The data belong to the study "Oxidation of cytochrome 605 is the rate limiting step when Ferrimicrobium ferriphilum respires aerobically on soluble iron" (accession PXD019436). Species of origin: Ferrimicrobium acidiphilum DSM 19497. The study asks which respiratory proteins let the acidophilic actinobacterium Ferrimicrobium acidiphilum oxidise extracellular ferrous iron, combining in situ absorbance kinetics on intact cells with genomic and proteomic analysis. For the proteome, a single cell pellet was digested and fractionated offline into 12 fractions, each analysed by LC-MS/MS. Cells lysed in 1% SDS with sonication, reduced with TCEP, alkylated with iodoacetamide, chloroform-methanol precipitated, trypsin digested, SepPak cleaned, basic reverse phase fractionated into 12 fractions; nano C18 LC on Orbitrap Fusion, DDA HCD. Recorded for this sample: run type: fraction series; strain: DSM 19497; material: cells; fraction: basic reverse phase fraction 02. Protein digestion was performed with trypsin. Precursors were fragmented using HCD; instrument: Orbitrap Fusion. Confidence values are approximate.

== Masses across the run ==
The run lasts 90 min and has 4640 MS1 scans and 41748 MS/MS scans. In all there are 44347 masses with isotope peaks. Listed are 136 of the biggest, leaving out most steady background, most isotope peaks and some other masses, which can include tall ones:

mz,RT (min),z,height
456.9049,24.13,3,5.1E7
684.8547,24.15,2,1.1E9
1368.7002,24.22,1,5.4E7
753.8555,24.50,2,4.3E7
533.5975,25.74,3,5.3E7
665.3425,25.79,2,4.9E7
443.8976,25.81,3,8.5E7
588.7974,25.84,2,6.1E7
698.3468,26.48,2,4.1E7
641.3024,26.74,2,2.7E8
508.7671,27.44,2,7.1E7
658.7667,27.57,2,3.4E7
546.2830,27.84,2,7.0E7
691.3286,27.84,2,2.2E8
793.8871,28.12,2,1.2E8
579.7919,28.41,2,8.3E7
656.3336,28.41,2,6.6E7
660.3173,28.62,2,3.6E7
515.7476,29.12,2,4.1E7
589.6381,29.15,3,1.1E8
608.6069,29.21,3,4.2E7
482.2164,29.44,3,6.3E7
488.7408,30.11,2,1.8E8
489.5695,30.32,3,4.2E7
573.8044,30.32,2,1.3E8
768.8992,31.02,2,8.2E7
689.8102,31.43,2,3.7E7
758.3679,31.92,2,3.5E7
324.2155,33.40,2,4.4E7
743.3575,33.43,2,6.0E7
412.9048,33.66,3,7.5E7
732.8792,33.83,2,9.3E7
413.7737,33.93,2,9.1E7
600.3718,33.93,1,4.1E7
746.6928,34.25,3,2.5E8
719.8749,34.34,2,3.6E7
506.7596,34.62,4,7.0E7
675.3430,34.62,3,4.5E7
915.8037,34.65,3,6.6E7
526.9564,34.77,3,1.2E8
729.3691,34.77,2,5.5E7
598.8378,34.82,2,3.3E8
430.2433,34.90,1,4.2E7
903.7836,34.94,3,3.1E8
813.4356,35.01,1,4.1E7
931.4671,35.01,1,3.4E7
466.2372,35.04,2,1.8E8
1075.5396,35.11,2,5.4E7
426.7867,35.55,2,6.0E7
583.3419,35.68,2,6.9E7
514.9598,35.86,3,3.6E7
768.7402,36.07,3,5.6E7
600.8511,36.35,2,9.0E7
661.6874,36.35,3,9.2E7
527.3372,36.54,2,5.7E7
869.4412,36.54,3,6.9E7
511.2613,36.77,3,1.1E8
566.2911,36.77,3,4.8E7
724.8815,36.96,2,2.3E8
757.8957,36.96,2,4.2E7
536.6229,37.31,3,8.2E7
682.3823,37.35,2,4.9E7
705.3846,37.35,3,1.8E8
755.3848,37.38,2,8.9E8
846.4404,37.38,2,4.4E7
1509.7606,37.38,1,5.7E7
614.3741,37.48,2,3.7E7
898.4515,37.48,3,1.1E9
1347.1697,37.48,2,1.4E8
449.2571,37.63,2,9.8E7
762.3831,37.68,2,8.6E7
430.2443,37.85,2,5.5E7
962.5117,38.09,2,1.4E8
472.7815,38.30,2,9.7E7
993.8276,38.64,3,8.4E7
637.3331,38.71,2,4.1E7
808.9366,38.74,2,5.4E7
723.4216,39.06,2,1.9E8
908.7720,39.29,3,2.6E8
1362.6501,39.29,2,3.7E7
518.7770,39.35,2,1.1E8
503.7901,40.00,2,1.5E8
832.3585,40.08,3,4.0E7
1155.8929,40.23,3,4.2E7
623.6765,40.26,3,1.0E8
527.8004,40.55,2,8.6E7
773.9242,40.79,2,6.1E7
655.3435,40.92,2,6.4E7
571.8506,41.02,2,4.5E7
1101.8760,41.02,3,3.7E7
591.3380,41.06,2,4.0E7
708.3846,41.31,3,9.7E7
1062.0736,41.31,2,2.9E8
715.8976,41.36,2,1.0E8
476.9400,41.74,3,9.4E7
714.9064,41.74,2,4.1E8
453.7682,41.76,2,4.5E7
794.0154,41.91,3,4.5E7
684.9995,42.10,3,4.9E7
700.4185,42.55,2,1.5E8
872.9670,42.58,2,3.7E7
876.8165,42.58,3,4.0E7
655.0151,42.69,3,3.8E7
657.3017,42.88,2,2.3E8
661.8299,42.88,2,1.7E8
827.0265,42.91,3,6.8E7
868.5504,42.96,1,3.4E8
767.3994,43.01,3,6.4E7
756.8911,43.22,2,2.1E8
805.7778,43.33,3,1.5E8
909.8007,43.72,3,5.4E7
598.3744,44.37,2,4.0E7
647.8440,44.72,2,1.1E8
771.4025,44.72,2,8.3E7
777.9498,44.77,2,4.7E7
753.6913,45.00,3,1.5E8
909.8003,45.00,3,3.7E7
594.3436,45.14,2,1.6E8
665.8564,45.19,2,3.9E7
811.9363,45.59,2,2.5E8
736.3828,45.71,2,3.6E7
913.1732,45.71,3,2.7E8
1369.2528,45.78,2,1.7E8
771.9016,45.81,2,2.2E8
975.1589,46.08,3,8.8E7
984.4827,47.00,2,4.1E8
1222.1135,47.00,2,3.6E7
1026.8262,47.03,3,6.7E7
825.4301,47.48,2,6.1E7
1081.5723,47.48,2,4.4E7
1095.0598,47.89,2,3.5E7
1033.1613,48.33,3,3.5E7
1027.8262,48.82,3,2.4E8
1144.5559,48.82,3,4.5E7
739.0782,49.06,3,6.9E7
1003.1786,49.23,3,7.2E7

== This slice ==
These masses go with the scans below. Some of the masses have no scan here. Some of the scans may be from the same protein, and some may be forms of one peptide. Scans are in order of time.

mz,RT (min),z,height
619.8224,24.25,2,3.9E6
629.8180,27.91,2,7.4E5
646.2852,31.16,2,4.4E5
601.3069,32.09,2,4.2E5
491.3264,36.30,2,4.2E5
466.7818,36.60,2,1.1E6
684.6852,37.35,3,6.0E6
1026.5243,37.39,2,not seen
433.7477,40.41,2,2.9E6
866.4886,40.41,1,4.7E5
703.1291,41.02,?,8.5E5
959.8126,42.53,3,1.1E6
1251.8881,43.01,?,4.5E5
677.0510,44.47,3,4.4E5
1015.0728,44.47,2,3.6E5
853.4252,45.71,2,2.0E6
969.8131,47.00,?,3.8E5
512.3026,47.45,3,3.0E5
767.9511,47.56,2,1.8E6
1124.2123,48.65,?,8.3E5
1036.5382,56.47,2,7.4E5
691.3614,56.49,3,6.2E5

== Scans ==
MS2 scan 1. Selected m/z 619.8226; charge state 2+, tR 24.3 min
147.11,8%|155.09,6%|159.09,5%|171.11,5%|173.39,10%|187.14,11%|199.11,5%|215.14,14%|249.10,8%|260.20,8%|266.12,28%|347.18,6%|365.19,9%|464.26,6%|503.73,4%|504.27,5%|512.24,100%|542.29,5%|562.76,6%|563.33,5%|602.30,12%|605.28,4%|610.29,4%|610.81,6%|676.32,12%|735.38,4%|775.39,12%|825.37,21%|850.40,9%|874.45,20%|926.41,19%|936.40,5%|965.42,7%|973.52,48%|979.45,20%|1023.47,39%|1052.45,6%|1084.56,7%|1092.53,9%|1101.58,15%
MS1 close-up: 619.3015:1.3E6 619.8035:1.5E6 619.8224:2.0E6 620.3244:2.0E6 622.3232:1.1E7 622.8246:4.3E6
Peak assignments: y1 (147.11), b2-NH3 (249.10), y2 (260.20), b2 (266.12), b3-H2O (347.18), b3 (365.19), b4 (464.26), y4 (504.27), y10-H2O²⁺ (542.29), b5 (563.33), y6 (676.32), b7 (735.38), y7 (775.39), b8 (850.40), y8 (874.45), y9 (973.52), b9 (979.45), y10-NH3 (1084.56), b10 (1092.53), y10 (1101.58)
Likeliest peptide: HQVVVGDDEIK
Certainty: confident, 99%
From: Sensory transduction protein RegX3 (regX32, A0A0D8FTM8)

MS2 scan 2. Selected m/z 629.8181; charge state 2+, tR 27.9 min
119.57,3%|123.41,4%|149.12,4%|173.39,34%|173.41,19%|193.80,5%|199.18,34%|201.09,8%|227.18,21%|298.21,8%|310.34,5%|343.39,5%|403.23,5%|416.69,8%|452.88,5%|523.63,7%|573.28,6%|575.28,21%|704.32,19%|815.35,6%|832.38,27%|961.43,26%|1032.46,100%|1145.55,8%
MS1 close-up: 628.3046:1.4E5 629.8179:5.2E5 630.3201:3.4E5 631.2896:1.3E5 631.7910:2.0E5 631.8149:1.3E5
Peak assignments: a2 (199.18), internal-AE (201.09), b2 (227.18), b3 (298.21), y3 (403.23), y7²⁺ (416.69), y10²⁺ (573.28), y5 (575.28), y6 (704.32), y7-NH3 (815.35), y7 (832.38), y8 (961.43), y9 (1032.46), y10 (1145.55)
Likeliest peptide: LLAEQQ[Deamidated]GDLDR
Certainty: confident, 99%
From: UvrABC system protein C (uvrC, A0A0D8FUS6)

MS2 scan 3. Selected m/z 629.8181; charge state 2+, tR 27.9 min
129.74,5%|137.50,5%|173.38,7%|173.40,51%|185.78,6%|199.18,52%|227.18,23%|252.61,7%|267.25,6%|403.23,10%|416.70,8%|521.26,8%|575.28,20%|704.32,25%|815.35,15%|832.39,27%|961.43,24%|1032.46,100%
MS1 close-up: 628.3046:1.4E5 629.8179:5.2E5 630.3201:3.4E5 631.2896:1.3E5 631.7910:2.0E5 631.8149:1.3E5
Same precursor as scan 2 and at about the same time. The peaks in common include scan 2's b2, y3, y5, y6, y7, y7²⁺, y8 and y9.
Peak assignments: a2 (199.18), b2 (227.18), y3 (403.23), y7²⁺ (416.70), y5 (575.28), y6 (704.32), y7-NH3 (815.35), y7 (832.39), y8 (961.43), y9 (1032.46)
Likeliest peptide: LLAEQQ[Deamidated]GDLDR
Certainty: confident, 98%
From: UvrABC system protein C (uvrC, A0A0D8FUS6)

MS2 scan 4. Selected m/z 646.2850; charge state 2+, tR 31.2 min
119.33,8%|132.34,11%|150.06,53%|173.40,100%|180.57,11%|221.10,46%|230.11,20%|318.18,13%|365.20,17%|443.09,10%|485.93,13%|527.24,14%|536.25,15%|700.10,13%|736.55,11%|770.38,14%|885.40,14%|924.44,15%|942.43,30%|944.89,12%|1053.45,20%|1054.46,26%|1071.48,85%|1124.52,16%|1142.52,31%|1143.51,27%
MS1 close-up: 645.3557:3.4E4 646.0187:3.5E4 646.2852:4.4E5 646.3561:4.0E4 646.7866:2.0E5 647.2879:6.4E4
Peak assignments: y1 (150.06), y2 (221.10), b3 (365.20), b9-H2O²⁺ (527.24), b6 (770.38), b7 (885.40), b8-H2O (924.44), b8 (942.43), b9-H2O (1053.45), b9-NH3 (1054.46), b9 (1071.48), b10-H2O (1124.52), b10 (1142.52)
Likeliest peptide: QVHLYEDGEAM
Certainty: confident, 99%
From: Aspartyl/glutamyl-tRNA(Asn/Gln) amidotransferase subunit B (gatB, A0A0D8FYL8)

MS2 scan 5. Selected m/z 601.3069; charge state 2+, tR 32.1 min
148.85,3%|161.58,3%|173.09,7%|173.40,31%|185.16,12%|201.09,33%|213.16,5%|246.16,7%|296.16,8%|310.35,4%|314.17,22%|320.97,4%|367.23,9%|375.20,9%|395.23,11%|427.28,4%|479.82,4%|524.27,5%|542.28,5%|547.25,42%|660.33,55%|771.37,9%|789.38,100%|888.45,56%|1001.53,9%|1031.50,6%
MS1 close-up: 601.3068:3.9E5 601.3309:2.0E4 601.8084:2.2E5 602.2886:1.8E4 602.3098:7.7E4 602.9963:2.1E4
Peak assignments: a2 (173.09), internal-LV-CO (185.16), b2 (201.09), internal-LV (213.16), y2 (246.16), b3-H2O (296.16), b3 (314.17), y3 (375.20), b4-H2O (395.23), b5-H2O (524.27), b5 (542.28), y5 (547.25), y6 (660.33), y7-H2O (771.37), y7 (789.38), y8 (888.45), y9 (1001.53)
Likeliest peptide: Q[Deamidated]ALVELGDEAR
Certainty: confident, 99%
From: Aspartyl/glutamyl-tRNA(Asn/Gln) amidotransferase subunit B (gatB, A0A0D8FYL8)

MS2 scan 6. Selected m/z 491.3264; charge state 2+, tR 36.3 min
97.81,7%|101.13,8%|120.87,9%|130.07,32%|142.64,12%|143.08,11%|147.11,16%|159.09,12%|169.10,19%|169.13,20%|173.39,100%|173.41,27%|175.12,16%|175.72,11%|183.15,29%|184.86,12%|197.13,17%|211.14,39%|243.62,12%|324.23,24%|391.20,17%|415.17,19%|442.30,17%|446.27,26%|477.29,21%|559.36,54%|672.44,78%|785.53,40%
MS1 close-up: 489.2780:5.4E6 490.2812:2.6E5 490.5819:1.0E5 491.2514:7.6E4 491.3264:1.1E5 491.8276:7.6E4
Peak assignments: a2 (169.13), y1 (175.12), b2 (197.13), internal-PII (324.23), y4 (446.27), y5 (559.36), y6 (672.44), y7 (785.53)
Likeliest peptide: VPIIIVTAR
Certainty: confident, 99%
From: Sensory transduction protein RegX3 (regX32, A0A0D8FTM8)

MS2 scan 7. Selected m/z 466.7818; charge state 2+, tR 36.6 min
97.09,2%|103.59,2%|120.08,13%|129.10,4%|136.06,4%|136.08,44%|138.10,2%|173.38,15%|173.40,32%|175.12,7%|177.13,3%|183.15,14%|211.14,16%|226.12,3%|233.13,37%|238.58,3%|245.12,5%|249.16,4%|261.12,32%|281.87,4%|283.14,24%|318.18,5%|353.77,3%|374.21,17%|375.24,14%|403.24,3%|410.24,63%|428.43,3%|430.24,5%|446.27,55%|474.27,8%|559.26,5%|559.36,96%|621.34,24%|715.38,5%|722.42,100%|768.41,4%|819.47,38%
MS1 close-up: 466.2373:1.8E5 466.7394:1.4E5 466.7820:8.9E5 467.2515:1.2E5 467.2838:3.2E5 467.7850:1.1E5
Peak assignments: immonium Y (136.08), y1 (175.12), a2 (183.15), b2 (211.14), internal-PY-CO (233.13), y2-NH3 (245.12), internal-PY (261.12), b3 (374.21), y3 (375.24), y7²⁺ (410.24), y4 (446.27), y5 (559.36), y6 (722.42), y7 (819.47)
Likeliest peptide: LPYLALSR
Certainty: confident, 99%
From: Guanylate kinase (gmk, A0A0D8FTA0)

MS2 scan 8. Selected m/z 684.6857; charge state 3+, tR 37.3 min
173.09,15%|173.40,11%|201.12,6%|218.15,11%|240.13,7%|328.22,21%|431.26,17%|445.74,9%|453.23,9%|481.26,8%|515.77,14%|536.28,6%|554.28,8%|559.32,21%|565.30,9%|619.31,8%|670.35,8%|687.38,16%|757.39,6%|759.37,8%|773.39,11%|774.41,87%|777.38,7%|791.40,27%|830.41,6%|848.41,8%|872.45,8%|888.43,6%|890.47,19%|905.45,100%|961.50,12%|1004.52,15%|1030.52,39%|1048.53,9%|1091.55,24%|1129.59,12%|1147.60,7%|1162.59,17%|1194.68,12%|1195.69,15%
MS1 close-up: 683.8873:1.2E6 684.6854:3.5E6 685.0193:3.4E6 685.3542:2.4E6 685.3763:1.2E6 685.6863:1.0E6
Peak assignments: internal-TA (173.09), b2 (201.12), y2 (218.15), b3-H2O (240.13), y5 (431.26), y9²⁺ (453.23), y6 (559.32), b6 (619.31), y7-NH3 (670.35), y7 (687.38), y8-NH3 (757.39), b8-H2O (773.39), y8 (774.41), b8 (791.40), b9-H2O (872.45), y9-NH3 (888.43), b9 (890.47), y9 (905.45), b10 (961.50), y10 (1004.52), b11-H2O (1030.52), b11 (1048.53), y11 (1091.55), b12-H2O (1129.59), b12 (1147.60), y12 (1162.59)
Likeliest peptide: ISGPTYTAVASVMSQQGGVAK
Certainty: confident, 99%
From: Putative 2-aminoethylphosphonate-binding periplasmic protein (phnS, A0A0D8FUI5)

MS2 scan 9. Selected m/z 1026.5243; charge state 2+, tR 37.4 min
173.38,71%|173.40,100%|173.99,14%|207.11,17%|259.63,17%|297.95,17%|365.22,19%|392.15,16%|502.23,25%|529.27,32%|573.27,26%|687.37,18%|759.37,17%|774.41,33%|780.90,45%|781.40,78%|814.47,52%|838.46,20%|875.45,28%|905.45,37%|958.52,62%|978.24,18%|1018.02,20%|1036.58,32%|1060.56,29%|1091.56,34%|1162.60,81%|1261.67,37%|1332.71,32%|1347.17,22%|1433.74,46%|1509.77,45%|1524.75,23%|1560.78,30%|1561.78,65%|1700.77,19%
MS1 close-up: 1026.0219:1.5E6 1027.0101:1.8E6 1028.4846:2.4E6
Same neutral mass as scan 8, at another charge and at about the same time. Shared peaks include scan 8's y7, y8, y9, y11 and y12.
Peak assignments: y7 (687.37), y8 (774.41), y9 (905.45), precursor-NH3²⁺ (1018.02), y11 (1091.56), y12 (1162.60), y13 (1261.67), y14 (1332.71), y15 (1433.74)
Likeliest peptide: ISGPTYTAVASVMSQQGGVAK
Certainty: fairly confident, 90%
From: Putative 2-aminoethylphosphonate-binding periplasmic protein (phnS, A0A0D8FUI5)

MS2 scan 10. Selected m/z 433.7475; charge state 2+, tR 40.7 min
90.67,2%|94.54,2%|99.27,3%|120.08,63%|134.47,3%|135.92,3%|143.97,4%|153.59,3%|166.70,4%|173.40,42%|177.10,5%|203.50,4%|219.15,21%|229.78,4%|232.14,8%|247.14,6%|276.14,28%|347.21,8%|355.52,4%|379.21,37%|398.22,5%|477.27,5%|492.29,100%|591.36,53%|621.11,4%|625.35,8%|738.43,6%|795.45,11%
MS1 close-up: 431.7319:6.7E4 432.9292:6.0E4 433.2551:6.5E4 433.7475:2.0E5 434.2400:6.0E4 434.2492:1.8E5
Peak assignments: immonium F (120.08), internal-FV-CO (219.15), y2 (232.14), internal-FV (247.14), b3 (276.14), y3 (379.21), y4 (492.29), y5 (591.36), y6 (738.43), y7 (795.45)
Likeliest peptide: AGFVLFGR
Certainty: confident, 99%
From: 6-aminohexanoate-cyclic-dimer hydrolase (nylA2, A0A0D8FW29)

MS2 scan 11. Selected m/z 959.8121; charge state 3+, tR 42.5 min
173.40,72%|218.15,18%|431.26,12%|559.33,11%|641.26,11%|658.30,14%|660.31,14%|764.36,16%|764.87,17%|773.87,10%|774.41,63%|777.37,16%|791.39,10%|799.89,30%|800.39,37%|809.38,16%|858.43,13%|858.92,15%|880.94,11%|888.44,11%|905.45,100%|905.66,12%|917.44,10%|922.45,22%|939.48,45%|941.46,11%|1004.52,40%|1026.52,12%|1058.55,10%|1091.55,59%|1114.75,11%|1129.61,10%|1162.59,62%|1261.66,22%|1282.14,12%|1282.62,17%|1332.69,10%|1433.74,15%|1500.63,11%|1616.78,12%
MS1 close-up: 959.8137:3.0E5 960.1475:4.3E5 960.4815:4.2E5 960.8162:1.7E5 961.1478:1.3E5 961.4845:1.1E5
Compared with scan 8, the neutral mass is about 825.38 Da heavier. Recurring here: scan 8's y2, y5, y6, y8, y9, y10, y11 and y12. Shifted by that mass: scan 8's b2 to 1026.52 (b11 here), b8 to 1616.78 (b17 here).
Peak assignments: y2 (218.15), y5 (431.26), y6 (559.33), b7-NH3 (641.26), b7 (658.30), y8 (774.41), y9-NH3 (888.44), y9 (905.45), b10-NH3 (922.45), b10 (939.48), y10 (1004.52), b11 (1026.52), y11 (1091.55), y12 (1162.59), y13 (1261.66), y14 (1332.69), y15 (1433.74), b17 (1616.78)
Likeliest peptide: GAIGMNNPAISGPTYTAVASVMSQQGGVAK
Certainty: fairly confident, 90%
From: Putative 2-aminoethylphosphonate-binding periplasmic protein (phnS, A0A0D8FUI5)

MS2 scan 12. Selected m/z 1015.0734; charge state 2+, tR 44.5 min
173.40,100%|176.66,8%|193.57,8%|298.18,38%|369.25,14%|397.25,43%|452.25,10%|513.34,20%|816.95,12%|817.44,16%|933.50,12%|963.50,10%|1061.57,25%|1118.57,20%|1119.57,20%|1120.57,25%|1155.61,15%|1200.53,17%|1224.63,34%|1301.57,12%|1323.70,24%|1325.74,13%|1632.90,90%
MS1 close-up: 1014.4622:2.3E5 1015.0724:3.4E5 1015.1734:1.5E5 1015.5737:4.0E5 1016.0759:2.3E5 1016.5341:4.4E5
Peak assignments: b3 (298.18), a4 (369.25), b4 (397.25), y5 (513.34), y16²⁺ (816.95), y9 (933.50), y11 (1061.57), y12 (1224.63), y13 (1323.70), y16 (1632.90)
Likeliest peptide: TPVVPLVVYGAEGYAPVVAK
Certainty: fairly confident, 90%
From: Putative 2-aminoethylphosphonate-binding periplasmic protein (phnS, A0A0D8FUI5)

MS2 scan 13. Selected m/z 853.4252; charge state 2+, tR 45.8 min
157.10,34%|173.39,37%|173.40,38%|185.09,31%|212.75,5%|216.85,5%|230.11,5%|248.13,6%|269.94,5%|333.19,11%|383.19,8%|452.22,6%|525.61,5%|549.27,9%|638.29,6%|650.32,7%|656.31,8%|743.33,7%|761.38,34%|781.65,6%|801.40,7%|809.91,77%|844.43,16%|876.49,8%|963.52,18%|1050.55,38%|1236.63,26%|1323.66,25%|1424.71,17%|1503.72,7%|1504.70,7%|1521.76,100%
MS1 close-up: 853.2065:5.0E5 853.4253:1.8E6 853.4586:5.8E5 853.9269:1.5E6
Peak assignments: a2 (157.10), b2 (185.09), y2 (333.19), b4 (383.19), b5-H2O (452.22), y4 (549.27), b6-H2O (638.29), y5 (650.32), b6 (656.31), b7 (743.33), y13²⁺ (761.38), y14-NH3²⁺ (801.40), y14²⁺ (809.91), precursor-H2O²⁺ (844.43), y7 (876.49), y8 (963.52), y9 (1050.55), y10 (1236.63), y11 (1323.66), y12 (1424.71), y13 (1521.76)
Likeliest peptide: SPPTSWSSLLTSQ[Deamidated]WK
Certainty: fairly confident, 95%
From: Putative 2-aminoethylphosphonate-binding periplasmic protein (phnS, A0A0D8FUI5)

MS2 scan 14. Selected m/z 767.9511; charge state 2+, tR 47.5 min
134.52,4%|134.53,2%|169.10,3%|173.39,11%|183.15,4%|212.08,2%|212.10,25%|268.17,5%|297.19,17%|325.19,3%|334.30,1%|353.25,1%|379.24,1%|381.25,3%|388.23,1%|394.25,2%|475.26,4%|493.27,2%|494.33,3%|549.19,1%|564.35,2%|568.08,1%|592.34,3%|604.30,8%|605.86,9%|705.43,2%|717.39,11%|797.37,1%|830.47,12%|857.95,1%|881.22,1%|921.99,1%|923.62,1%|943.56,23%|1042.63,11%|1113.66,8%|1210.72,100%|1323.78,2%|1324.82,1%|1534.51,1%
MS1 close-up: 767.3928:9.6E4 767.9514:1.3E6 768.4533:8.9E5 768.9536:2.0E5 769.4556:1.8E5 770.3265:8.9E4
Peak assignments: internal-PA (169.10), b3 (212.10), internal-GPL (268.17), a4 (297.19), b4 (325.19), internal-PLPA (379.24), internal-LPAV (381.25), y4 (388.23), y5 (475.26), b6 (493.27), internal-PAVLL (494.33), a7 (564.35), b7 (592.34), y6 (604.30), y12²⁺ (605.86), b8 (705.43), y7 (717.39), y8 (830.47), y9 (943.56), y10 (1042.63), y11 (1113.66), y12 (1210.72)
Likeliest peptide: GGPLPAVLLLESGGVR
Certainty: confident, 99%
From: Malonyl-S-ACP:biotin-protein carboxyltransferase MADC (madC, A0A0D8FTA5)

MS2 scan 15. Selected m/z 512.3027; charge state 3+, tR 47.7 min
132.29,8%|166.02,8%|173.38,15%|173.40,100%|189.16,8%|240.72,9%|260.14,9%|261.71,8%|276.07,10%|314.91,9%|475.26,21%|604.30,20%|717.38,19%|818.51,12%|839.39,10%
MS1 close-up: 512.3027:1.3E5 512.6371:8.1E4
The same neutral mass as scan 14, at another charge and at about the same time. The peaks in common include scan 14's y5, y6 and y7.
Peak assignments: y5 (475.26), y6 (604.30), y7 (717.38), b9 (818.51)
Likeliest peptide: GGPLPAVLLLESGGVR
Certainty: tentative, 60%
From: Malonyl-S-ACP:biotin-protein carboxyltransferase MADC (madC, A0A0D8FTA5), if the peptide is right

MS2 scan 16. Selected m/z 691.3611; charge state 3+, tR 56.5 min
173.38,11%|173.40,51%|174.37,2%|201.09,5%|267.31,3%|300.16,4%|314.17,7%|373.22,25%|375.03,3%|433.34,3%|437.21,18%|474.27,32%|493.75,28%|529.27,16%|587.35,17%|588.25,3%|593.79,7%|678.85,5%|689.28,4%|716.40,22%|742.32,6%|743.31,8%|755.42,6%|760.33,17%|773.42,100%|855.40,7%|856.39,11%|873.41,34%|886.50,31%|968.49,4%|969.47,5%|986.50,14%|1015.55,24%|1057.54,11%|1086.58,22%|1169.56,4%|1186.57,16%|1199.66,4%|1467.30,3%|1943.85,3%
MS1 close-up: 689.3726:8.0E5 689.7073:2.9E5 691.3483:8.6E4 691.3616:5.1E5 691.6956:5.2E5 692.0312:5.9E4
Peak assignments: internal-AE (201.09), internal-EIG (300.16), internal-LAE (314.17), y3 (373.22), y4 (474.27), y5 (587.35), b5 (588.25), y6 (716.40), b7-H2O (742.32), b7-NH3 (743.31), b7 (760.33), y7 (773.42), b8-H2O (855.40), b8-NH3 (856.39), b8 (873.41), y8 (886.50), b9-H2O (968.49), b9-NH3 (969.47), b9 (986.50), y9 (1015.55), b10 (1057.54), y10 (1086.58), b11 (1186.57), y11 (1199.66)
Likeliest peptide: C[Carbamidomethyl]ANELTALLAEIGELTPTR
Certainty: confident, 99%
From: Aspartyl/glutamyl-tRNA(Asn/Gln) amidotransferase subunit B (gatB, A0A0D8FYL8)

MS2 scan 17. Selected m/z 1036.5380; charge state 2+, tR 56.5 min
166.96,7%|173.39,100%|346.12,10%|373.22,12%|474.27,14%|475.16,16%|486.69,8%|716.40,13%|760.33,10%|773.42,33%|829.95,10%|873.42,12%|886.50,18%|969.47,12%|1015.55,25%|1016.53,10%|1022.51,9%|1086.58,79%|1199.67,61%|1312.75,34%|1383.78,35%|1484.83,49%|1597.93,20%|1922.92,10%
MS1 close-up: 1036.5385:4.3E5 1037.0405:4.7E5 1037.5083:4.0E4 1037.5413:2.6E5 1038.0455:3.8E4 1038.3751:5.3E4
Same neutral mass as scan 16, in a different charge state and at about the same time. Recurring here: that scan's y3, y4, y6, y7, y8, y9, y10 and y11.
Peak assignments: b3 (346.12), y3 (373.22), y4 (474.27), b4 (475.16), y6 (716.40), b7 (760.33), y7 (773.42), b8 (873.42), y8 (886.50), b9-NH3 (969.47), y9 (1015.55), y10 (1086.58), y11 (1199.67), y12 (1312.75), y13 (1383.78), y14 (1484.83), y15 (1597.93)
Likeliest peptide: C[Carbamidomethyl]ANELTALLAEIGELTPTR
Certainty: confident, 99%
From: Aspartyl/glutamyl-tRNA(Asn/Gln) amidotransferase subunit B (gatB, A0A0D8FYL8)

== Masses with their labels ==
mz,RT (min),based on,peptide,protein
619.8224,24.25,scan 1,HQVVVGDDEIK,regX32
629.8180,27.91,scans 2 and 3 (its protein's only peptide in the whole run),LLAEQQ[Deamidated]GDLDR,uvrC (rests on one peptide)
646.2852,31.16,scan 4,QVHLYEDGEAM,gatB
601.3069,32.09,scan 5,Q[Deamidated]ALVELGDEAR,gatB
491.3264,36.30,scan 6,VPIIIVTAR,regX32
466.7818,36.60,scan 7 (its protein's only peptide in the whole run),LPYLALSR,gmk (rests on one peptide)
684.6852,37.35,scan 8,ISGPTYTAVASVMSQQGGVAK,phnS
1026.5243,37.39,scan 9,ISGPTYTAVASVMSQQGGVAK,phnS
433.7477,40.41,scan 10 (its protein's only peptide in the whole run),AGFVLFGR,nylA2 (rests on one peptide)
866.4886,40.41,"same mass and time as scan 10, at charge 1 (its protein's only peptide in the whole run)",AGFVLFGR,nylA2 (rests on one peptide)
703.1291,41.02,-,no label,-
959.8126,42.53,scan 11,GAIGMNNPAISGPTYTAVASVMSQQGGVAK,phnS
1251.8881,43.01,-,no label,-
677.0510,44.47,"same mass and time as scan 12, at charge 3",TPVVPLVVYGAEGYAPVVAK,phnS
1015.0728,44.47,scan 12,TPVVPLVVYGAEGYAPVVAK,phnS
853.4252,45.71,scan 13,SPPTSWSSLLTSQ[Deamidated]WK,phnS
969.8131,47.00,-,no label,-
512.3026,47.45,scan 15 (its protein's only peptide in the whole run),GGPLPAVLLLESGGVR (uncertain),"madC, if the peptide is right (rests on one peptide)"
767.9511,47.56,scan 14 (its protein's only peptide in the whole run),GGPLPAVLLLESGGVR,madC (rests on one peptide)
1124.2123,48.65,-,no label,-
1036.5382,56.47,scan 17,C[Carbamidomethyl]ANELTALLAEIGELTPTR,gatB
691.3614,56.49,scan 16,C[Carbamidomethyl]ANELTALLAEIGELTPTR,gatB

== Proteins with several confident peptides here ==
- Scans 1 and 6: 2 peptides of Sensory transduction protein RegX3 (regX32, A0A0D8FTM8). These scans cover residues 77-85 and 149-159 of its 236 residues.
- Scans 4, 5, 16 and 17: 3 peptides of Aspartyl/glutamyl-tRNA(Asn/Gln) amidotransferase subunit B (gatB, A0A0D8FYL8). These scans cover residues 245-255, 358-376 and 473-483 of its 487 residues.
- Scans 8, 9, 11, 12 and 13: 4 peptides of Putative 2-aminoethylphosphonate-binding periplasmic protein (phnS, A0A0D8FUI5). These scans cover residues 41-60 and 158-202 of its 355 residues.